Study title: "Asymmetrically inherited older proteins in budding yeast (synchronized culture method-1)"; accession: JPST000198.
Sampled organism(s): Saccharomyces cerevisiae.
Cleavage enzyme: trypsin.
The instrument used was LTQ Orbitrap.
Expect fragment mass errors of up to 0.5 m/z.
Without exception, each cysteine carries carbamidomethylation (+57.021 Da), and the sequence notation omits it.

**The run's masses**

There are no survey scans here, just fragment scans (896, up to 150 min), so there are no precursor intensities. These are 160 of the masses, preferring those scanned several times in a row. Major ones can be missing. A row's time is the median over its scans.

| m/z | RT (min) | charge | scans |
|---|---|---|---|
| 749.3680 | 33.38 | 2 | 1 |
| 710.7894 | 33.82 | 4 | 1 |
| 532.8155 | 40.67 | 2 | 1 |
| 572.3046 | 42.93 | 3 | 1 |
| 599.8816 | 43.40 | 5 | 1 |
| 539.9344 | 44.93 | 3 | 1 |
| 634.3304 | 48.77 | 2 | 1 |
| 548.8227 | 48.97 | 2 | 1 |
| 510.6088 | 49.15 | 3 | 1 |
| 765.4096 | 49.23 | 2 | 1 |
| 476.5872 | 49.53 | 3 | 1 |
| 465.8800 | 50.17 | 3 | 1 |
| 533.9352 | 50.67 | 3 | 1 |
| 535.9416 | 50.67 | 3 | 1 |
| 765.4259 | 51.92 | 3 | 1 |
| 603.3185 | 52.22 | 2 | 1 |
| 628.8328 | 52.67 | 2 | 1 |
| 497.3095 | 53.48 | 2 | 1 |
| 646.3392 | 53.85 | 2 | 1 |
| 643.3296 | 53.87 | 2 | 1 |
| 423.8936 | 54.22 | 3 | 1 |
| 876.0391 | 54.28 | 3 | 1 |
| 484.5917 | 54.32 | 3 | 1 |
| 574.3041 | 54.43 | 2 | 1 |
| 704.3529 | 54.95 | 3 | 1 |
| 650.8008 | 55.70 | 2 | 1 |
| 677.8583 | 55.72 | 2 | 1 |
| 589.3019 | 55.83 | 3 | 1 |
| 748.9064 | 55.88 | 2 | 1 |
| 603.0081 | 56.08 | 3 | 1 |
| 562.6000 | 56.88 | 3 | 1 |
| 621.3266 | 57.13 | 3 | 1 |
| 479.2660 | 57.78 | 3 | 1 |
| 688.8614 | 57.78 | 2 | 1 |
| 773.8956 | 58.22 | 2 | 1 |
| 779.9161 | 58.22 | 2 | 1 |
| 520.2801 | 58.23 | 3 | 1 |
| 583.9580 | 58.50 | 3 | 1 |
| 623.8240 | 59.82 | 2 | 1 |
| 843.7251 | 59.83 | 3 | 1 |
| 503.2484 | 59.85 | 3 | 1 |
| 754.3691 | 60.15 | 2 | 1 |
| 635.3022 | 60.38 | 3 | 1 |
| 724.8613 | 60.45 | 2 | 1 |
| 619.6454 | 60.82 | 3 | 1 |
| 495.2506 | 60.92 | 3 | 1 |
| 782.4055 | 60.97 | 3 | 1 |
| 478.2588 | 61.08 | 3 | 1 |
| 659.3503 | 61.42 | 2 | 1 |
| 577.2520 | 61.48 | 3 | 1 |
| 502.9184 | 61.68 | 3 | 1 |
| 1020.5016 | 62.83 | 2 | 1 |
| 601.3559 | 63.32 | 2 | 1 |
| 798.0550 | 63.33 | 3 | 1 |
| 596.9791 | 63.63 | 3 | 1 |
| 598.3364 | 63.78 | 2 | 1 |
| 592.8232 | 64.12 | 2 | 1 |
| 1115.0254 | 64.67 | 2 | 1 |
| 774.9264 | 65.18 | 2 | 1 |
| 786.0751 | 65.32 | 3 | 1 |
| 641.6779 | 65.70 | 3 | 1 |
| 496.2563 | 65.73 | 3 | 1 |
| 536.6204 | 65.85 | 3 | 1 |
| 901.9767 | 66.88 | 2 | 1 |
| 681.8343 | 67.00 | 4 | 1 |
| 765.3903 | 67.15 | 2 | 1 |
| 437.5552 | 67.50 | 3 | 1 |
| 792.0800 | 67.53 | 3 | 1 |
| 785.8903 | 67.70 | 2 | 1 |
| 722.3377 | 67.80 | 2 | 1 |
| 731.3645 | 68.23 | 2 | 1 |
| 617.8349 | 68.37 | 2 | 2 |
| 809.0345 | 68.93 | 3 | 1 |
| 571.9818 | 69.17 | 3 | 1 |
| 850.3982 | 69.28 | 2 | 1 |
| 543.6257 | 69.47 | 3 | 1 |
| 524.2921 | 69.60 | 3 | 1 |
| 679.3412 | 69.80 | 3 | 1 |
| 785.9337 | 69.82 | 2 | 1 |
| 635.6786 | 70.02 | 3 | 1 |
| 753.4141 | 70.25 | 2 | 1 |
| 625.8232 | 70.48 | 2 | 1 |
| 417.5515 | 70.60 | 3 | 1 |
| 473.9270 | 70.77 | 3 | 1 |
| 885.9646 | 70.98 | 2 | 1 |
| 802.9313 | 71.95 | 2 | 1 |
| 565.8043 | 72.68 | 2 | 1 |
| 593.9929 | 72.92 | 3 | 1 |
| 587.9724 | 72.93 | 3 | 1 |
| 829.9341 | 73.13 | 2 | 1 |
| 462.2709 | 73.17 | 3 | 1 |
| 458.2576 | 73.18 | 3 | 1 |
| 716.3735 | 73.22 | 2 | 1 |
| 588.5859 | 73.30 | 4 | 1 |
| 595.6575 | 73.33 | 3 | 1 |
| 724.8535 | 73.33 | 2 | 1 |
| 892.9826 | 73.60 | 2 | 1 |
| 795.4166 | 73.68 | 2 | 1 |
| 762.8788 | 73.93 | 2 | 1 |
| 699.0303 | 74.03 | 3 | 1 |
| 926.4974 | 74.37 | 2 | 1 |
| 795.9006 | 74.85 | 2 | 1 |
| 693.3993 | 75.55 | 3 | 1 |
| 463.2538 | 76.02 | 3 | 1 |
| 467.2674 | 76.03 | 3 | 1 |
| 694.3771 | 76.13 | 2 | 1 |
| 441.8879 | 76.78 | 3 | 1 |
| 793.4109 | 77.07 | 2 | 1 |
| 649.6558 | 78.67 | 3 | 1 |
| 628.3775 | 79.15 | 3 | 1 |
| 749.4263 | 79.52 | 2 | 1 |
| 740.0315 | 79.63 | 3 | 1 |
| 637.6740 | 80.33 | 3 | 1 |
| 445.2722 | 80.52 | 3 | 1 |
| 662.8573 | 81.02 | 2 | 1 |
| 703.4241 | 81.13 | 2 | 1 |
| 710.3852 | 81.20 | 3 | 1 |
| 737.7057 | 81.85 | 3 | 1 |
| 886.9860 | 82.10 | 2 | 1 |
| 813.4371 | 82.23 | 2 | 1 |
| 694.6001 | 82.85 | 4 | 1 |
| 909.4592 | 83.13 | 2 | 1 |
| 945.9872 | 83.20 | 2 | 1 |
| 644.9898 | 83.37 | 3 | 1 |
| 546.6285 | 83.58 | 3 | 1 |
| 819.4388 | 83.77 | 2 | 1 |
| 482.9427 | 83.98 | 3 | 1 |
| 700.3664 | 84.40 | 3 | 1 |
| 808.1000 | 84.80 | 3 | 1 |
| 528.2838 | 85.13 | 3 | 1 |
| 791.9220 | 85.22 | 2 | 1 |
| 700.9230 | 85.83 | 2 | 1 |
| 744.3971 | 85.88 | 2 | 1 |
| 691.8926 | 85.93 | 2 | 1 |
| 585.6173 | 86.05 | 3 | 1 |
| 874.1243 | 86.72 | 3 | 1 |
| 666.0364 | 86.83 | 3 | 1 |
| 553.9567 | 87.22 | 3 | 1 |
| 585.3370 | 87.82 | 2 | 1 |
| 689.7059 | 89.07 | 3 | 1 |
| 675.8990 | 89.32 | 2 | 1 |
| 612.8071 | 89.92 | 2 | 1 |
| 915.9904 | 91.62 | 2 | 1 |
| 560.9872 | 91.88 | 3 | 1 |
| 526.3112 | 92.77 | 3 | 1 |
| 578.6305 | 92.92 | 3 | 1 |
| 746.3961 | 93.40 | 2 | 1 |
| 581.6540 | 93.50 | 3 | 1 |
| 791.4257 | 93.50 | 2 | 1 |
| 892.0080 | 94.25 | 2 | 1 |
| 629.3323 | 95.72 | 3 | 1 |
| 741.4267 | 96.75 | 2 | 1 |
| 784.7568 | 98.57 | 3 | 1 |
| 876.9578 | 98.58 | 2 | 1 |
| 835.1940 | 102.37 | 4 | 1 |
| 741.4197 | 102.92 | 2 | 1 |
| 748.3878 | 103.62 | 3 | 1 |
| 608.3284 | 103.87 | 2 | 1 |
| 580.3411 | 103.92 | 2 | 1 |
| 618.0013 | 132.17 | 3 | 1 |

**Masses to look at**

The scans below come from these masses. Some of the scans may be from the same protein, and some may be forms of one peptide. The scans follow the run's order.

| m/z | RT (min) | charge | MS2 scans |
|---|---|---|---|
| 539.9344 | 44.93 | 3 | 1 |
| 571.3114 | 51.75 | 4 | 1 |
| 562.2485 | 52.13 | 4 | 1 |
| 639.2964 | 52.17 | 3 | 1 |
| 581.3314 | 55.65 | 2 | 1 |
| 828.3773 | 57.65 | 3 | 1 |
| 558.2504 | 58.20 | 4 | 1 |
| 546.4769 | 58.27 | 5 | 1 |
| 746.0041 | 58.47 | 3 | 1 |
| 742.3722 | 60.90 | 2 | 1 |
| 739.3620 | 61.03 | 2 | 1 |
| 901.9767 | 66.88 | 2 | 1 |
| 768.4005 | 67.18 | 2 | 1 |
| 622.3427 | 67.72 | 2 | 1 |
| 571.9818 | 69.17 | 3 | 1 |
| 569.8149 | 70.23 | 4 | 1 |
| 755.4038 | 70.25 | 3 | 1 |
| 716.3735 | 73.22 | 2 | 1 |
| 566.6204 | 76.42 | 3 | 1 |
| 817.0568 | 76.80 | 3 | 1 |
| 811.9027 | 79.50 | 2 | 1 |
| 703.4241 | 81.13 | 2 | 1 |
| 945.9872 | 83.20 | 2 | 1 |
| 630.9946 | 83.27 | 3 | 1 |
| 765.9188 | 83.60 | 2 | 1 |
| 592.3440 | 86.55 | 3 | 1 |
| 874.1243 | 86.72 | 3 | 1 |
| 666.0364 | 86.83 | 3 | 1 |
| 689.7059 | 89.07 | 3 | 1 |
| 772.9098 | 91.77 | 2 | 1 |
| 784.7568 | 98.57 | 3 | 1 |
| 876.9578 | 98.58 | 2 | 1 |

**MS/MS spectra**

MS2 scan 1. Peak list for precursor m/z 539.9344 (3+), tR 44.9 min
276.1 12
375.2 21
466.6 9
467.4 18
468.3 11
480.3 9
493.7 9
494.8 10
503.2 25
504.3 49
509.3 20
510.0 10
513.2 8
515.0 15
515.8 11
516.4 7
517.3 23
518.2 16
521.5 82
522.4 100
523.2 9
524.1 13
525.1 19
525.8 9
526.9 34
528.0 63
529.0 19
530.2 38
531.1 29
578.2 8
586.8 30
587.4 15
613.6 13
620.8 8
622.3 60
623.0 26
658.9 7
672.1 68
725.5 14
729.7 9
Peak annotations:
522.4 → b4
504.3 → b4-H2O
375.2 → y3 or b3
622.3 → y11^2 or b11^2
523.2 → b4 isotope
Sequence: NM(+15.99)IFIGEDHIGIDK - 60%
From: Nucleolar pre-ribosomal-associated protein 1 (URB1, P34241), if the peptide is right

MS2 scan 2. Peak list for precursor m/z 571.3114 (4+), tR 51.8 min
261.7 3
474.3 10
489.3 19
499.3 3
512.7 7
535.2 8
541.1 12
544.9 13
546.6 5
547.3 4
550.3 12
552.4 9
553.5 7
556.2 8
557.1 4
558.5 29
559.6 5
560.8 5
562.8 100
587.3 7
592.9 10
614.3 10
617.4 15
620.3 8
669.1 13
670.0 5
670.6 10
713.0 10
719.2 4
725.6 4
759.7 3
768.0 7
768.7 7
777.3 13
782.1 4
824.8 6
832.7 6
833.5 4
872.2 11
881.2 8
Peak annotations:
489.3 → y4
617.4 → y5
669.1 → y11^2
725.6 → y12^2
782.1 → y13^2
881.2 → y15^2
261.7 → b5^2
777.3 → b14^2
556.2 → b15^3
872.2 → y15-H2O^2
Sequence: KKPAPPTLLPHEENIQNAER - 99%
From: RNA polymerase II transcriptional coactivator SUB1 (SUB1, P54000)

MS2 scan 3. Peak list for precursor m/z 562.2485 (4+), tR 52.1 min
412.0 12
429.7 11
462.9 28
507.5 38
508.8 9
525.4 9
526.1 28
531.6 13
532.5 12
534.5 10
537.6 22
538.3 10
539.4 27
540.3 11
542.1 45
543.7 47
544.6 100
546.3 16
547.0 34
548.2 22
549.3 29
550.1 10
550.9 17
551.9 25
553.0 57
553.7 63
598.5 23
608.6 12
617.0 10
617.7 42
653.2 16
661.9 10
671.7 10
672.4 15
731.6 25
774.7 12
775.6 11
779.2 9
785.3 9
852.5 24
Peak annotations:
672.4 → y5
785.3 → y6
507.5 → y8^2
661.9 → y11^2
462.9 → b9^2
731.6 → b14^2
617.7 → b12^2 or b17^3
Sequence: GGGHHSFEDAHTPMLQM(+15.99)YSK - 85%
From: Fatty acid synthase subunit beta (FAS1, P07149)

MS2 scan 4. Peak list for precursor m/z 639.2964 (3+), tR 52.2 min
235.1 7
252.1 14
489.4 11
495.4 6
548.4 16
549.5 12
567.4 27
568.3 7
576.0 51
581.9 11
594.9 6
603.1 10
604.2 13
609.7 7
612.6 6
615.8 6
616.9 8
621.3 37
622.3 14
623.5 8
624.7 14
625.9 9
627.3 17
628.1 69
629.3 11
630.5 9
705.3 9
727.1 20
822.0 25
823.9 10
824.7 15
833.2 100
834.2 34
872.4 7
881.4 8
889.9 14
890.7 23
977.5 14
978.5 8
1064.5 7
Peak annotations:
977.5 → y8
489.4 → y8^2
1064.5 → y9
727.1 → y12^2
833.2 → y14^2
889.9 → y15^2
252.1 → b2
705.3 → b6
823.9 → y14-H2O^2
235.1 → b2-NH3
978.5 → y8 isotope
Sequence: HNPDIQFSPTHTACYK - 90%
From: F-box protein MET30 (MET30, P39014)

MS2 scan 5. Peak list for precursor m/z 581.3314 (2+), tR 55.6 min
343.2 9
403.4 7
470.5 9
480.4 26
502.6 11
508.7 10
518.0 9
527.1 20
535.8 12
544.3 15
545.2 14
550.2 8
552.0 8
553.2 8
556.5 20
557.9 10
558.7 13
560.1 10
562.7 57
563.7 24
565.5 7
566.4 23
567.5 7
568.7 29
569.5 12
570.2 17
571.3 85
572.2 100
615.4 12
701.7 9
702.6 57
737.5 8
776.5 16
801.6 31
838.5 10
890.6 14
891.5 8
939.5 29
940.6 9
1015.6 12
Peak annotations:
403.4 → y3
502.6 → y4
615.4 → y5
702.6 → y6
801.6 → y7
480.4 → y9^2
343.2 → b4-H2O
572.2 → p-H2O^2
Sequence: SDSAVSIVHLK(+6.02) - 99%
From: Glycerol-3-phosphate dehydrogenase [NAD(+)] 2, mitochondrial (GPD2, P41911)

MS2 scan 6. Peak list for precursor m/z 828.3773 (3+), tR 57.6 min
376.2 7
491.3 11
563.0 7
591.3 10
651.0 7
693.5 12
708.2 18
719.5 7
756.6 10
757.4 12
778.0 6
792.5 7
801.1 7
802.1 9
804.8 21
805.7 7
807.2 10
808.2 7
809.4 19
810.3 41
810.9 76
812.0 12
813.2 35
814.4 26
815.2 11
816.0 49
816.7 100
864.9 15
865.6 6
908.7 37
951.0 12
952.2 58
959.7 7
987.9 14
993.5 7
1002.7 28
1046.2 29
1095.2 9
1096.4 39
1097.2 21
Peak annotations:
651.0 → y11^2
708.2 → y12^2
757.4 → y13^2
864.9 → y15^2
908.7 → y16^2
952.2 → y17^2
1002.7 → y18^2
1046.2 → y19^2
1096.4 → y20^2
993.5 → y18-H2O^2
376.2 → b3-NH3
Sequence: QYTSTSSSQVNLGMYHSDTNTR(+6.02) - 90%
From: GTPase-activating protein BEM2/IPL2 (BEM2, P39960)

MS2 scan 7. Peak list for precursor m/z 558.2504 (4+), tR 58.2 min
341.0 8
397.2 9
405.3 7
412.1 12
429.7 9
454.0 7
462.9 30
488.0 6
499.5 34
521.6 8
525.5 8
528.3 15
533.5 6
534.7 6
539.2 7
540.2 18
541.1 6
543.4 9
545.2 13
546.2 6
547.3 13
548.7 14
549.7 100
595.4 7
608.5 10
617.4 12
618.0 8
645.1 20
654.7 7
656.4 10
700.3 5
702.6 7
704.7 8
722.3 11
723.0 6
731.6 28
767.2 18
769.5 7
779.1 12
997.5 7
Against scan 3, the neutral mass is about 15.99 Da lighter. The peaks in common include scan 3's b9^2 and b14^2. Shifted by that mass, divided by the ion's charge: that scan's y5 to 656.4, y6 to 769.5, y8^2 to 499.5.
Peak annotations:
397.2 → y3
528.3 → y4
656.4 → y5
769.5 → y6
997.5 → y8
499.5 → y8^2
549.7 → y9^2
405.3 → b8^2
462.9 → b9^2
617.4 → b12^2
412.1 → b12^3
731.6 → b14^2
645.1 → y11-H2O^2
608.5 → b12-H2O^2
722.3 → b14-H2O^2
779.1 → b15-H2O^2
Sequence: GGGHHSFEDAHTPMLQMYSK - 99%
From: Fatty acid synthase subunit beta (FAS1, P07149)

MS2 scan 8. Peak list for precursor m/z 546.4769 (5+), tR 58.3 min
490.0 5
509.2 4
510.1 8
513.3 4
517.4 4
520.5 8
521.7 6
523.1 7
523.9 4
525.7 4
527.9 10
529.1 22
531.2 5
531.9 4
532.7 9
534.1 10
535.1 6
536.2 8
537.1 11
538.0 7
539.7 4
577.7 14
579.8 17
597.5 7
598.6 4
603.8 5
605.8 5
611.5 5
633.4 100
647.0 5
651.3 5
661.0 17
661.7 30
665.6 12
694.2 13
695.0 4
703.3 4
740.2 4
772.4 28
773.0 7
Peak annotations:
665.6 → y10^2
694.2 → y17^3
772.4 → y19^3
633.4 → y5-H2O
Sequence: AQSKPHVGDENVHHYQLHIDLYK - 99%
From: Co-chaperone protein SBA1 (SBA1, P28707)

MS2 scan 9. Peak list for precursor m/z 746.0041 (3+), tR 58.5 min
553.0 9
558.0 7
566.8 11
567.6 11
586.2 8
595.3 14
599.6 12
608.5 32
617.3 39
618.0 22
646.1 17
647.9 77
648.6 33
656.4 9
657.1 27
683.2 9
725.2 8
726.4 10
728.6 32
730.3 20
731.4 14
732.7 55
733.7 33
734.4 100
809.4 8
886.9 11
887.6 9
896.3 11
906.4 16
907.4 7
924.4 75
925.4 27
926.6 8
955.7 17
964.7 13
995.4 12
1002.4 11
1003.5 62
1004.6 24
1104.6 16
Against scan 7, the neutral mass is about 6.02 Da heavier. The peaks in common include that scan's b12^2. Moved by the same mass, divided by the ion's charge: scan 7's y8 to 1003.5, y9^2 to 553.0.
Peak annotations:
906.4 → y7
1003.5 → y8
1104.6 → y9
553.0 → y9^2
964.7 → y16^2
809.4 → b8
924.4 → b9
995.4 → b10
566.8 → b11^2
617.3 → b12^2
558.0 → b11-H2O^2
657.1 → y11^2 or b13-H2O^2
907.4 → y7 isotope
925.4 → b9 isotope
1004.6 → y8 isotope
Sequence: GGGHHSFEDAHTPMLQMYSK(+6.02) - 90%
From: Fatty acid synthase subunit beta (FAS1, P07149)

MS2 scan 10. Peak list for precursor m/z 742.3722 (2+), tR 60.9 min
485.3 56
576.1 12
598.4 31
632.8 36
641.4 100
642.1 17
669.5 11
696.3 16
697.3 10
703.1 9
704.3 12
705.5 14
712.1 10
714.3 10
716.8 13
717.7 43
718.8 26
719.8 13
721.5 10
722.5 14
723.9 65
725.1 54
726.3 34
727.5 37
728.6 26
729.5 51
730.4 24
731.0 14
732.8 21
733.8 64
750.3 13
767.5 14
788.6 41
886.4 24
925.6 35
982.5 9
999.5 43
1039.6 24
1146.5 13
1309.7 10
Peak annotations:
717.7 → y5
788.6 → y6
925.6 → y7
1039.6 → y8
641.4 → y10^2
696.3 → b6
767.5 → b7
750.3 → b7-NH3
733.8 → p-H2O^2
718.8 → y5 isotope
Sequence: SDNQNHALIFYR(+6.02) - 85%
From: 1,3-beta-glucan synthase component FKS1 (FKS1, P38631) (or a close relative)

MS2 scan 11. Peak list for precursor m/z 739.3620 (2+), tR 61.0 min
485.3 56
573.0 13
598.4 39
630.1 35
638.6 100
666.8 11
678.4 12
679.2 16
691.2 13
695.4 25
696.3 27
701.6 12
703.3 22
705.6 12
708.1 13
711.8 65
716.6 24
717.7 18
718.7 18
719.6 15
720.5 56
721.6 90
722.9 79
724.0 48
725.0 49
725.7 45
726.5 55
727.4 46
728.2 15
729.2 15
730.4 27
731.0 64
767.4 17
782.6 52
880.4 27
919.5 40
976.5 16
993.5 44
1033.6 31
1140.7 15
Relative to scan 10, the neutral mass is about 6.02 Da lighter. The peaks in common include scan 10's b6 and b7. Shifted by that mass, divided by the ion's charge: that scan's y6 to 782.6, y7 to 919.5, y8 to 1033.6, y10^2 to 638.6.
Peak annotations:
485.3 → y3
598.4 → y4
782.6 → y6
919.5 → y7
1033.6 → y8
638.6 → y10^2
696.3 → b6
767.4 → b7
880.4 → b8
993.5 → b9
1140.7 → b10
679.2 → b6-NH3
976.5 → b9-NH3
730.4 → p-H2O^2
Sequence: SDNQNHALIFYR - 99%
From: 1,3-beta-glucan synthase component FKS1 (FKS1, P38631) (or a close relative)

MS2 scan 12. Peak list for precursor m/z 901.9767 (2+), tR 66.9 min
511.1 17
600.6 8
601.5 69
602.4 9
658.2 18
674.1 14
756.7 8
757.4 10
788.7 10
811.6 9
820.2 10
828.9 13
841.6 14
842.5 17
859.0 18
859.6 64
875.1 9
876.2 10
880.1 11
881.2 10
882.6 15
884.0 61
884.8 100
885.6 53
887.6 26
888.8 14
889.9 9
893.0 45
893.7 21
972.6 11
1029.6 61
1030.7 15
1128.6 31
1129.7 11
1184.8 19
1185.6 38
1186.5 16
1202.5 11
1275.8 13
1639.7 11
Peak annotations:
601.5 → y5
972.6 → y9
1029.6 → y10
1128.6 → y11
1275.8 → y12
674.1 → y13^2
788.7 → y15^2
1202.5 → b12
811.6 → y7-NH3
511.1 → b5-NH3
658.2 → b6-NH3
757.4 → b7-NH3
1185.6 → b12-NH3
893.0 → p-H2O^2
602.4 → y5 isotope
1030.7 → y10 isotope
1129.7 → y11 isotope
1186.5 → b12-NH3 isotope
Sequence: QVNDAFVGGSNIPHTLK(+6.02) - 99%
From: Regulatory protein PHO2 (PHO2, P07269)

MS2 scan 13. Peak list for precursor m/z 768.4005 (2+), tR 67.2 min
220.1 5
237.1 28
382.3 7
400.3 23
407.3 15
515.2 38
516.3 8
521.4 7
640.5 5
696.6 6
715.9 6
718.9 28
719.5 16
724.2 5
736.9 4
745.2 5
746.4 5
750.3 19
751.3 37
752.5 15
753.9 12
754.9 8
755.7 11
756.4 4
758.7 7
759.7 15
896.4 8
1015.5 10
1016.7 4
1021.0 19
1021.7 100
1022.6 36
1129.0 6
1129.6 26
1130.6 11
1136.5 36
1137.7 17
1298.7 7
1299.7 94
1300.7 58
Peak annotations:
640.5 → y5
1021.7 → y9
1136.5 → y10
1299.7 → y11
718.9 → y12^2
237.1 → b2
400.3 → b3
515.2 → b4
896.4 → b8
220.1 → b2-NH3
382.3 → b3-H2O
759.7 → p-H2O^2
516.3 → b4 isotope
1022.6 → y9 isotope
1137.7 → y10 isotope
1300.7 → y11 isotope
Sequence: VHYDPNGILNPYK(+6.02) - 99%
From: D-2-hydroxyglutarate--pyruvate transhydrogenase DLD2 (DLD2, P46681)

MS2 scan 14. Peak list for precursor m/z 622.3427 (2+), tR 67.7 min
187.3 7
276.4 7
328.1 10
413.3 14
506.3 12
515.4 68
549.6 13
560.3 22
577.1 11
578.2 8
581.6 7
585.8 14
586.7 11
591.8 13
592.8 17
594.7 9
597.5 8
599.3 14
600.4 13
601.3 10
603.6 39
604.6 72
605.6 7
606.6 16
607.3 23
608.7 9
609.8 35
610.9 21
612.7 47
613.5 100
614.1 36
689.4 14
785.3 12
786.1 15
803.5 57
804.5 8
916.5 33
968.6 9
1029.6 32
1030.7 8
Peak annotations:
276.4 → y2
413.3 → y3
560.3 → y4
689.4 → y5
803.5 → y6
916.5 → y7
1029.6 → y8
515.4 → y8^2
968.6 → b8
187.3 → a2
613.5 → p-H2O^2
804.5 → y6 isotope
1030.7 → y8 isotope
Sequence: TILLNEFHTR - 99%
From: Nucleolar pre-ribosomal-associated protein 1 (URB1, P34241)

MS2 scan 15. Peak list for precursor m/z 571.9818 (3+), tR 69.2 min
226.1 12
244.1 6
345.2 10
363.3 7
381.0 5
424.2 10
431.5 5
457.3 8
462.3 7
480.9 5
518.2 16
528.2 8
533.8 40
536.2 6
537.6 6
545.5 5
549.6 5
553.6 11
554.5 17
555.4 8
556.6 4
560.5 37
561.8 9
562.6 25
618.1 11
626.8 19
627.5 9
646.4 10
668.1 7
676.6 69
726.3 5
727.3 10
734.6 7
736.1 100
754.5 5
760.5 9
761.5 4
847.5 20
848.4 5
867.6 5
Peak annotations:
431.5 → y3
646.4 → y5
760.5 → y6
847.5 → y7
424.2 → y7^2
480.9 → y8^2
562.6 → y9^2
626.8 → y10^2
676.6 → y11^2
533.8 → y13^3
363.3 → b3
462.3 → b4
754.5 → b6
867.6 → b7
618.1 → y10-H2O^2
345.2 → b3-H2O
761.5 → y6 isotope
848.4 → y7 isotope
Sequence: DK(+6.02)LVEYISNQSHLR(+6.02) - 99%
From: Carboxypeptidase S (CPS1, P27614)

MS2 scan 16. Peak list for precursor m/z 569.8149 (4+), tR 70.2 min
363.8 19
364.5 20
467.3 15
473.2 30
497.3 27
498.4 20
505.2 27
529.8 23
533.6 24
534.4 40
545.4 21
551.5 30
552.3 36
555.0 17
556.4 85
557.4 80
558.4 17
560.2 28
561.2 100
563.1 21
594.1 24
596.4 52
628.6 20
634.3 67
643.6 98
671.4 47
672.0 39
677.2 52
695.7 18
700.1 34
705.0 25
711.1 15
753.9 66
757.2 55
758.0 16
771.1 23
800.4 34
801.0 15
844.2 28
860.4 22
Peak annotations:
628.6 → y6
757.2 → y7
801.0 → y14^2
534.4 → y14^3
860.4 → b15^2
711.1 → b19^3
Sequence: NFEATLESKLKEEEAALLIK - 75%

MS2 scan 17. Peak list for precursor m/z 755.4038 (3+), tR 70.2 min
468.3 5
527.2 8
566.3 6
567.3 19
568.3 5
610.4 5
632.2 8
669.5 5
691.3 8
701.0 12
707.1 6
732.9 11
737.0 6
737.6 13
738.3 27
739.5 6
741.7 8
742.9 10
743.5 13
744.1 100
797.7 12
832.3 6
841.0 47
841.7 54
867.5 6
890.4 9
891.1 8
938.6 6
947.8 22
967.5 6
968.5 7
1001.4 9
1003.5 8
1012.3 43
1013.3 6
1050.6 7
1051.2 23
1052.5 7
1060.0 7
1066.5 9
Peak annotations:
610.4 → y5
738.3 → y6
867.5 → y7
1052.5 → y9
797.7 → y14^2
841.0 → y15^2
890.4 → y16^2
947.8 → y17^2
1012.3 → y18^2
566.3 → b5-H2O
567.3 → b5-NH3
967.5 → b9-H2O
968.5 → b9-NH3
1066.5 → b10-H2O
1050.6 → b19-H2O^2
1001.4 → b18-H2O^2 or b18-NH3^2
568.3 → b5-NH3 isotope
739.5 → y6 isotope
Sequence: QLENVSSNIVKNAEQHNLVK - 99%
From: Small ribosomal subunit protein uS10 (RPS20, P38701)

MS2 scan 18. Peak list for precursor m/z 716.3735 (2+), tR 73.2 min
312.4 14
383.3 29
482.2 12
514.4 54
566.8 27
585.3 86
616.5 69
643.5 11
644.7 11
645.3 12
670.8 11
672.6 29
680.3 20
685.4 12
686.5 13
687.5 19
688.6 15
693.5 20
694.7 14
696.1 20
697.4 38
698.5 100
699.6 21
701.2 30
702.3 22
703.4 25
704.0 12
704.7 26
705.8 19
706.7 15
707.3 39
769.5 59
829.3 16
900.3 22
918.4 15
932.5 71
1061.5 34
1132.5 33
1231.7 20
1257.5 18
Peak annotations:
312.4 → y2
383.3 → y3
514.4 → y4
585.3 → y5
698.5 → y6
769.5 → y7
932.5 → y8
1061.5 → y9
1132.5 → y10
566.8 → y10^2
1231.7 → y11
616.5 → y11^2
918.4 → b9
1257.5 → b12
482.2 → b5-H2O
645.3 → b6-H2O
707.3 → p-H2O^2
699.6 → y6 isotope
Sequence: TVVAEYAIAMAHR - 99%
From: Antiviral helicase SKI2 (SKI2, P35207)

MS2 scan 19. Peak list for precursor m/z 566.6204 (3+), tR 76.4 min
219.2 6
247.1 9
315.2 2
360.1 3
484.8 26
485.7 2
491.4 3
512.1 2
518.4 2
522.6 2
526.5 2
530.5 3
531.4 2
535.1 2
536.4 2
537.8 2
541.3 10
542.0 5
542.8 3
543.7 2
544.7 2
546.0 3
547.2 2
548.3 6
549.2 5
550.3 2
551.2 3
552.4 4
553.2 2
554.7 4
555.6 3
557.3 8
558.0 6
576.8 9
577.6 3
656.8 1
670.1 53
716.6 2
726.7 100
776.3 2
Peak annotations:
541.3 → y10^2
576.8 → y11^2
670.1 → y12^2
726.7 → y13^2
484.8 → y13^3
247.1 → b2
360.1 → b3
546.0 → b4
547.2 → b4 isotope
Sequence: FVIWAPSMHNEPAAK - 95%
From: Arginyl-tRNA--protein transferase 1 (ATE1, P16639)

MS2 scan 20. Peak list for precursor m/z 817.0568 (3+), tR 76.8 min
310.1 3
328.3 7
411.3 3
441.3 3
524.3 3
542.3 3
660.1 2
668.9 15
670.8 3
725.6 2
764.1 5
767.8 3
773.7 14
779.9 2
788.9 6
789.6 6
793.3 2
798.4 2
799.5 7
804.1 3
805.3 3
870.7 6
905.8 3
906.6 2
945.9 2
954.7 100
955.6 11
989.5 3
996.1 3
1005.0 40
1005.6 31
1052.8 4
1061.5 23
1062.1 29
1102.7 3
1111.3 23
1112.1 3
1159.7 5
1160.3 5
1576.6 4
Peak annotations:
1576.6 → y14
788.9 → y14^2
870.7 → y15^2
905.8 → y16^2
954.7 → y17^2
1005.0 → y18^2
1061.5 → y19^2
1111.3 → y20^2
1159.7 → y21^2
773.7 → y21^3
328.3 → b3
441.3 → b4
542.3 → b5
779.9 → y14-H2O^2
996.1 → y18-H2O^2
310.1 → b3-H2O
524.3 → b5-H2O
Sequence: MPVITPAYPSMCATHNITESTK - 90%
From: Poly(A) polymerase (PAP1, P29468)

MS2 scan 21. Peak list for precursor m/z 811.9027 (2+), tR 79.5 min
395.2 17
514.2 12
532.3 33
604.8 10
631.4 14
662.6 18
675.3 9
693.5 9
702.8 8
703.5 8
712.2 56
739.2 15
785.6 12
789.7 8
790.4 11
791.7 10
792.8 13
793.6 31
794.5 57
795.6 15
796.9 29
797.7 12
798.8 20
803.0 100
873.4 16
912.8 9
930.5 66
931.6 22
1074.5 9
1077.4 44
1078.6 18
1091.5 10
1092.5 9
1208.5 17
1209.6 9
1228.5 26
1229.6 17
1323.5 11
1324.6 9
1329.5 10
Peak annotations:
395.2 → y3
532.3 → y4
631.4 → y5
873.4 → y7
930.5 → y8
1077.4 → y9
1208.5 → y10
604.8 → y10^2
1323.5 → y11
662.6 → y11^2
712.2 → y12^2
693.5 → b6
1091.5 → b10
1228.5 → b11
1329.5 → b12
514.2 → y4-H2O
675.3 → b6-H2O
1074.5 → b10-NH3
803.0 → p-H2O^2
931.6 → y8 isotope
1078.6 → y9 isotope
1209.6 → y10 isotope
1229.6 → b11 isotope
1324.6 → y11 isotope
Sequence: TVVDMFGNQVHTFK - 99%
From: DNA polymerase eta (RAD30, Q04049)

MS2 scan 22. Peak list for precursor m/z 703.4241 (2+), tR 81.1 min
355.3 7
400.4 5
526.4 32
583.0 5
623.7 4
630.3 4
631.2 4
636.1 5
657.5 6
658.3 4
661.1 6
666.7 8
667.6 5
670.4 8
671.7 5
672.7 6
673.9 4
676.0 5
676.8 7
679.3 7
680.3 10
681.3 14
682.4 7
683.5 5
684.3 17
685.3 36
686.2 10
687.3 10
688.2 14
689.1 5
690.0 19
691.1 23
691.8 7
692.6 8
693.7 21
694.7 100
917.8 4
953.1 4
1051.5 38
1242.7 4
Peak annotations:
623.7 → y5
1051.5 → y9
526.4 → y9^2
583.0 → y10^2
355.3 → b3
1242.7 → b11-NH3
694.7 → p-H2O^2
Sequence: QLLPETTIIHLK - 90%
From: Transmembrane protein 115 homolog (YOL107W, Q12239)

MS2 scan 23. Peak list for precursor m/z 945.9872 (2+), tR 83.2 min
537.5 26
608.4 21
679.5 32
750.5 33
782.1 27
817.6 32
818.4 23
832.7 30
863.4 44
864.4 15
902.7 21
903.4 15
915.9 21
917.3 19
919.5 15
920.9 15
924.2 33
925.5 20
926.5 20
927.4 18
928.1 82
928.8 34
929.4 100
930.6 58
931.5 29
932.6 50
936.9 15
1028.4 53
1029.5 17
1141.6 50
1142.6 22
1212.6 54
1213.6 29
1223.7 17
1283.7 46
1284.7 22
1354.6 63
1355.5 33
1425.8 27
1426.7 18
Peak annotations:
929.4 → y8
1028.4 → y9
1141.6 → y10
1212.6 → y11
1283.7 → y12
1354.6 → y13
1425.8 → y14
782.1 → y15^2
832.7 → y16^2
537.5 → b5
608.4 → b6
679.5 → b7
750.5 → b8
863.4 → b9
1223.7 → b12
936.9 → p-H2O^2
864.4 → b9 isotope
930.6 → y8 isotope
1029.5 → y9 isotope
1142.6 → y10 isotope
1213.6 → y11 isotope
1284.7 → y12 isotope
1355.5 → y13 isotope
1426.7 → y14 isotope
Sequence: VQTHAAAALVNFSEFASK - 99%
From: Importin subunit beta-3 (PSE1, P32337)

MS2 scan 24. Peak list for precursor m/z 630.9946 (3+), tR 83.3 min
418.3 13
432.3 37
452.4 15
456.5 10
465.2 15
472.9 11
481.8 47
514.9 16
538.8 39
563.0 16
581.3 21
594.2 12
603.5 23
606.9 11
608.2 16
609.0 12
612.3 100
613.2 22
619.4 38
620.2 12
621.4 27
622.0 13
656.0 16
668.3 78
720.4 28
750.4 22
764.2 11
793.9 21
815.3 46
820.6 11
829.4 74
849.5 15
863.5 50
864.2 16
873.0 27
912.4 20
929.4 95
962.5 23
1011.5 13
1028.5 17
The same neutral mass as scan 23, at another charge and at about the same time. The peaks in common include that scan's b6, b8, b9, y8 and y9.
Peak annotations:
452.4 → y4
581.3 → y5
668.3 → y6
815.3 → y7
929.4 → y8
465.2 → y8^2
1028.5 → y9
514.9 → y9^2
606.9 → y11^2
608.2 → b6
750.4 → b8
863.5 → b9
432.3 → b9^2
962.5 → b10
481.8 → b10^2
538.8 → b11^2
612.3 → b12^2
656.0 → b13^2
720.4 → b14^2
793.9 → b15^2
829.4 → b16^2
873.0 → b17^2
912.4 → y8-NH3
472.9 → b10-H2O^2
603.5 → b12-H2O^2
820.6 → b16-H2O^2
Sequence: VQTHAAAALVNFSEFASK - 99%
From: Importin subunit beta-3 (PSE1, P32337)

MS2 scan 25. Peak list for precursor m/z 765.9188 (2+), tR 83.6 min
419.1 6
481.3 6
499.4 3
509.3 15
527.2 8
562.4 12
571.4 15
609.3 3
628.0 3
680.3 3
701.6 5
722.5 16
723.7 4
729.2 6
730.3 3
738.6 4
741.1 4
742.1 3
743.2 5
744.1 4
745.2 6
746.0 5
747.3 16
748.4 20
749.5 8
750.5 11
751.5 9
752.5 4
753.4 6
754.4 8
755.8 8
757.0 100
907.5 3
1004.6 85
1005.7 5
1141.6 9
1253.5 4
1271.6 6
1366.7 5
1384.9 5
Peak annotations:
680.3 → y6
907.5 → y8
1004.6 → y9
1141.6 → y10
571.4 → y10^2
701.6 → y12^2
527.2 → b4
738.6 → b6
1271.6 → b11
562.4 → y10-H2O^2
509.3 → b4-H2O
1253.5 → b11-H2O
1366.7 → b12-H2O
757.0 → p-H2O^2
1005.7 → y9 isotope
Sequence: EFIHPNLYSGLIK - 99%
From: RNA-binding protein RMD9, mitochondrial (RMD9, P53140)

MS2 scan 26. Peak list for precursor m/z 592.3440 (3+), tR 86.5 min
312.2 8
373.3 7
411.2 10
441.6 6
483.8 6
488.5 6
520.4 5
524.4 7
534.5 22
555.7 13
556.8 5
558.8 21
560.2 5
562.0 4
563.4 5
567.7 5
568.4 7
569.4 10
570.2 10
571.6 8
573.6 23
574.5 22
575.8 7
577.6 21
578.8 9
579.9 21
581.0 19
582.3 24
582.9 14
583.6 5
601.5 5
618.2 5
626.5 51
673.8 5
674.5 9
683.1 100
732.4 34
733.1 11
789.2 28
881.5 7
Peak annotations:
373.3 → y3
601.5 → y5
483.8 → y8^2
534.5 → y9^2
626.5 → y11^2
683.1 → y12^2
732.4 → y13^2
789.2 → y14^2
558.8 → y15^3
312.2 → b3
411.2 → b4
524.4 → b5
Sequence: TPLVLAITNNHIDVVR - 99%
From: Phosphate system positive regulatory protein PHO81 (PHO81, P17442)

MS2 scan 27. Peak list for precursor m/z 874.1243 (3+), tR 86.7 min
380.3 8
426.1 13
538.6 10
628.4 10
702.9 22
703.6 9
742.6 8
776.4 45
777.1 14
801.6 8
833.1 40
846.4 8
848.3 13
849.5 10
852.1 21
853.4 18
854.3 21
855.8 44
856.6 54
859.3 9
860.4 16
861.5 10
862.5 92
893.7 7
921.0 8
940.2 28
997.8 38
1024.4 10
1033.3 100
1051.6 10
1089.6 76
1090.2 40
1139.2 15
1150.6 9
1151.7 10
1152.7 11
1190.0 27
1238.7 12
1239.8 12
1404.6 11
Peak annotations:
893.7 → y7
1404.6 → y12
702.9 → y12^2
776.4 → y13^2
833.1 → y14^2
940.2 → y16^2
997.8 → y17^2
1033.3 → y18^2
1089.6 → y19^2
1139.2 → y20^2
1190.0 → y21^2
426.1 → b4-NH3
1051.6 → b10-H2O
855.8 → b16-H2O^2
Sequence: QNTVIADTLIFPTNQASPHHIFR - 90%
From: NADP-dependent 3-hydroxy acid dehydrogenase (YMR226C, Q05016)

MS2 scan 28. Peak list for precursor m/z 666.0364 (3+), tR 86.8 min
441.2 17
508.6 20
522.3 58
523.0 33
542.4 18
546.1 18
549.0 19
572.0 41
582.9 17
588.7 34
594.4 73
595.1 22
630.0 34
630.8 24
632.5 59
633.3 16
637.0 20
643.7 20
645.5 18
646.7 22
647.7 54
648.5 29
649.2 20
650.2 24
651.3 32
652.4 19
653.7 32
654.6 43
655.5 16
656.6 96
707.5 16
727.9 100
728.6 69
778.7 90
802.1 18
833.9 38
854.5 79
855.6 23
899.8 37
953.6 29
Peak annotations:
707.5 → y6
854.5 → y7
953.6 → y8
546.1 → y9^2
594.4 → y10^2
630.0 → y11^2
727.9 → y13^2
778.7 → y14^2
899.8 → y16^2
632.5 → y17^3
441.2 → b4
542.4 → b5
522.3 → b10^2
572.0 → b11^2
645.5 → b12^2
802.1 → b15^2
855.6 → y7 isotope
Sequence: TPNQTPVAPHVFAEILQK(+6.02) - 99%
From: NuA3 HAT complex component NTO1 (NTO1, Q12311)

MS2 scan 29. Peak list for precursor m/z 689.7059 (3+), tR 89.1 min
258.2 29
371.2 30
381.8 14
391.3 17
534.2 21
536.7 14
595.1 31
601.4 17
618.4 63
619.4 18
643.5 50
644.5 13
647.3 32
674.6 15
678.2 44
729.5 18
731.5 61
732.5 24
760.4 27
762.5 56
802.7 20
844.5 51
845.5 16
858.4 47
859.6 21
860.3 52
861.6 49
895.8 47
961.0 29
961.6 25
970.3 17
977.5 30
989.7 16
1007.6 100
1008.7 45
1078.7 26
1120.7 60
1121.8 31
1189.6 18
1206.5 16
Peak annotations:
977.5 → y8
1078.7 → y9
1206.5 → y10
762.5 → b7
381.8 → b7^2
989.7 → b9
1189.6 → y10-NH3
844.5 → b8-NH3
845.5 → b8-NH3 isotope
Sequence: R(+6.02)STVAQLVQTLEQHDAMK(+6.02) - 45%
From: ATP synthase subunit alpha, mitochondrial (ATP1, P07251), if the peptide is right

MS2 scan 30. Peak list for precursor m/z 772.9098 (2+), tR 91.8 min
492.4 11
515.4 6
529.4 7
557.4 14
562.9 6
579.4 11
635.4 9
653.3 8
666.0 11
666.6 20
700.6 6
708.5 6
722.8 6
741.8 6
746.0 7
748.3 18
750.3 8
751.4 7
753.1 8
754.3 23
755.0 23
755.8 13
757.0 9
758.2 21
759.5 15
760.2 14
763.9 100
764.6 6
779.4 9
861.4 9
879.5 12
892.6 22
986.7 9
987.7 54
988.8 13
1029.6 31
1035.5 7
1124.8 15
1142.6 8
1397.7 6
Peak annotations:
492.4 → y4
579.4 → y5
779.4 → y7
892.6 → y8
1029.6 → y9
515.4 → y9^2
1142.6 → y10
708.5 → y12^2
653.3 → b5
879.5 → b7
562.9 → y10-H2O^2
1397.7 → y12-H2O
635.4 → b5-H2O
748.3 → b6-H2O
1035.5 → b9-H2O
763.9 → p-H2O^2
Sequence: ECLLHLLSSPTFK - 99%
From: Nucleolar pre-ribosomal-associated protein 2 (URB2, P47108)

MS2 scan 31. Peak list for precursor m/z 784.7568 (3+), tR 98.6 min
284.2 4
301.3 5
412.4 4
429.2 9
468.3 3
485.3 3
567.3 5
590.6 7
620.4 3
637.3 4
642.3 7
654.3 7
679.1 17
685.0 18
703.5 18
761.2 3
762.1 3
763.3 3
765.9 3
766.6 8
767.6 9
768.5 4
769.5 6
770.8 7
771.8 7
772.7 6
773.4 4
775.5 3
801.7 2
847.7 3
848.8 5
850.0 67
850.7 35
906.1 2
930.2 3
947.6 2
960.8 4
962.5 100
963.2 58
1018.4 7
Peak annotations:
590.6 → y11^2
703.5 → y13^2
801.7 → y15^2
850.0 → y16^2
962.5 → y18^2
685.0 → y19^3
301.3 → b2
429.2 → b3
654.3 → b5
947.6 → b8
679.1 → y19-H2O^3
284.2 → b2-NH3
Sequence: WNQPQPPVPEPIAHLFPPGPK(+6.02) - 90%
From: Endoplasmic reticulum transmembrane helix translocase (SPF1, P39986)

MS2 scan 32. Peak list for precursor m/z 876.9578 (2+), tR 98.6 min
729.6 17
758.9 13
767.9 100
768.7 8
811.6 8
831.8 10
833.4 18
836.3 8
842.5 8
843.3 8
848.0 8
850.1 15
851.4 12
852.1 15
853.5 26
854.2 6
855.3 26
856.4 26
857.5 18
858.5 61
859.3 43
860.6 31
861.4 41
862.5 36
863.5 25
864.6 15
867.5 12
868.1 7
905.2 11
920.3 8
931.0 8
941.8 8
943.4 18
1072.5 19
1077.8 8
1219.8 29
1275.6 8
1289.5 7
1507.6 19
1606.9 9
Peak annotations:
729.6 → y6
842.5 → y7
943.4 → y8
1072.5 → y9
1219.8 → y10
767.9 → y13^2
811.6 → y14^2
1275.6 → b11
758.9 → y13-H2O^2
868.1 → p-H2O^2
Sequence: MSPSMFETINHLIVK(+6.02) - 99%
From: Post-transcriptional regulator MKT1 (MKT1, P40850)

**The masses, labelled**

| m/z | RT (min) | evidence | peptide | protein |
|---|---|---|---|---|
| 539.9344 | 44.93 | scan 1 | NM(+15.99)IFIGEDHIGIDK (uncertain) | URB1, if the peptide is right |
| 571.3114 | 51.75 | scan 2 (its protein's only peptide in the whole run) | KKPAPPTLLPHEENIQNAER | SUB1 (rests on one peptide) |
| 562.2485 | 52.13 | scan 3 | GGGHHSFEDAHTPMLQM(+15.99)YSK | FAS1 |
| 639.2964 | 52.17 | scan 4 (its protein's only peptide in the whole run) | HNPDIQFSPTHTACYK | MET30 (rests on one peptide) |
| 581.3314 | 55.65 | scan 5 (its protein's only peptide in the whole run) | SDSAVSIVHLK(+6.02) | GPD2 (rests on one peptide) |
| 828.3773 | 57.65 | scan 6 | QYTSTSSSQVNLGMYHSDTNTR(+6.02) | BEM2 |
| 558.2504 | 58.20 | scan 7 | GGGHHSFEDAHTPMLQMYSK | FAS1 |
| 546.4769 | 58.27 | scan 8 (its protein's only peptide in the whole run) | AQSKPHVGDENVHHYQLHIDLYK | SBA1 (rests on one peptide) |
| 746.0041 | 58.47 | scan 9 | GGGHHSFEDAHTPMLQMYSK(+6.02) | FAS1 |
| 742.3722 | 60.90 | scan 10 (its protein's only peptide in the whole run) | SDNQNHALIFYR(+6.02) | FKS1 (or a close relative) (rests on one peptide) |
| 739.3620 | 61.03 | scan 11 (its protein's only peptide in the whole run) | SDNQNHALIFYR | FKS1 (or a close relative) (rests on one peptide) |
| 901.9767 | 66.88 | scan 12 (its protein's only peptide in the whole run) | QVNDAFVGGSNIPHTLK(+6.02) | PHO2 (rests on one peptide) |
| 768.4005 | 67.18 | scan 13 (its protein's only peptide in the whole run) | VHYDPNGILNPYK(+6.02) | DLD2 (rests on one peptide) |
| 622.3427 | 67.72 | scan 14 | TILLNEFHTR | URB1 |
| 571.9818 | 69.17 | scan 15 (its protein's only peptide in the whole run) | DK(+6.02)LVEYISNQSHLR(+6.02) | CPS1 (rests on one peptide) |
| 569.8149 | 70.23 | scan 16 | NFEATLESKLKEEEAALLIK (uncertain) | - |
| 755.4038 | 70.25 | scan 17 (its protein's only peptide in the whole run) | QLENVSSNIVKNAEQHNLVK | RPS20 (rests on one peptide) |
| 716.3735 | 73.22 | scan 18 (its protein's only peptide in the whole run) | TVVAEYAIAMAHR | SKI2 (rests on one peptide) |
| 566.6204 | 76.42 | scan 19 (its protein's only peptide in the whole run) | FVIWAPSMHNEPAAK | ATE1 (rests on one peptide) |
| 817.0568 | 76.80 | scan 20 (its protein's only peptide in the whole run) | MPVITPAYPSMCATHNITESTK | PAP1 (rests on one peptide) |
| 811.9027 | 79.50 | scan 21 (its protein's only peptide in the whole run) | TVVDMFGNQVHTFK | RAD30 (rests on one peptide) |
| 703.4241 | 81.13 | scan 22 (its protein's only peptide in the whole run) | QLLPETTIIHLK | YOL107W (rests on one peptide) |
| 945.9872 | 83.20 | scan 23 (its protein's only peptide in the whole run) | VQTHAAAALVNFSEFASK | PSE1 (rests on one peptide) |
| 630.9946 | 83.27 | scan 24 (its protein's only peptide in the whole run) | VQTHAAAALVNFSEFASK | PSE1 (rests on one peptide) |
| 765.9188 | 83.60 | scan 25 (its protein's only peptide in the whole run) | EFIHPNLYSGLIK | RMD9 (rests on one peptide) |
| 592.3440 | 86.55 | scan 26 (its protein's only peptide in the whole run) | TPLVLAITNNHIDVVR | PHO81 (rests on one peptide) |
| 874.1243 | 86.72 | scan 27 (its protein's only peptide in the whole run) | QNTVIADTLIFPTNQASPHHIFR | YMR226C (rests on one peptide) |
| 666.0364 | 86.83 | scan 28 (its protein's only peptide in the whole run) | TPNQTPVAPHVFAEILQK(+6.02) | NTO1 (rests on one peptide) |
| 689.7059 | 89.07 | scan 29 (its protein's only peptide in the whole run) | R(+6.02)STVAQLVQTLEQHDAMK(+6.02) (only a guess) | ATP1, if the peptide is right (rests on one peptide) |
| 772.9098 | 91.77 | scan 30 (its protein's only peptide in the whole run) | ECLLHLLSSPTFK | URB2 (rests on one peptide) |
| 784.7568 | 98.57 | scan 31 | WNQPQPPVPEPIAHLFPPGPK(+6.02) | SPF1 |
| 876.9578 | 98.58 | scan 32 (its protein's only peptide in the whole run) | MSPSMFETINHLIVK(+6.02) | MKT1 (rests on one peptide) |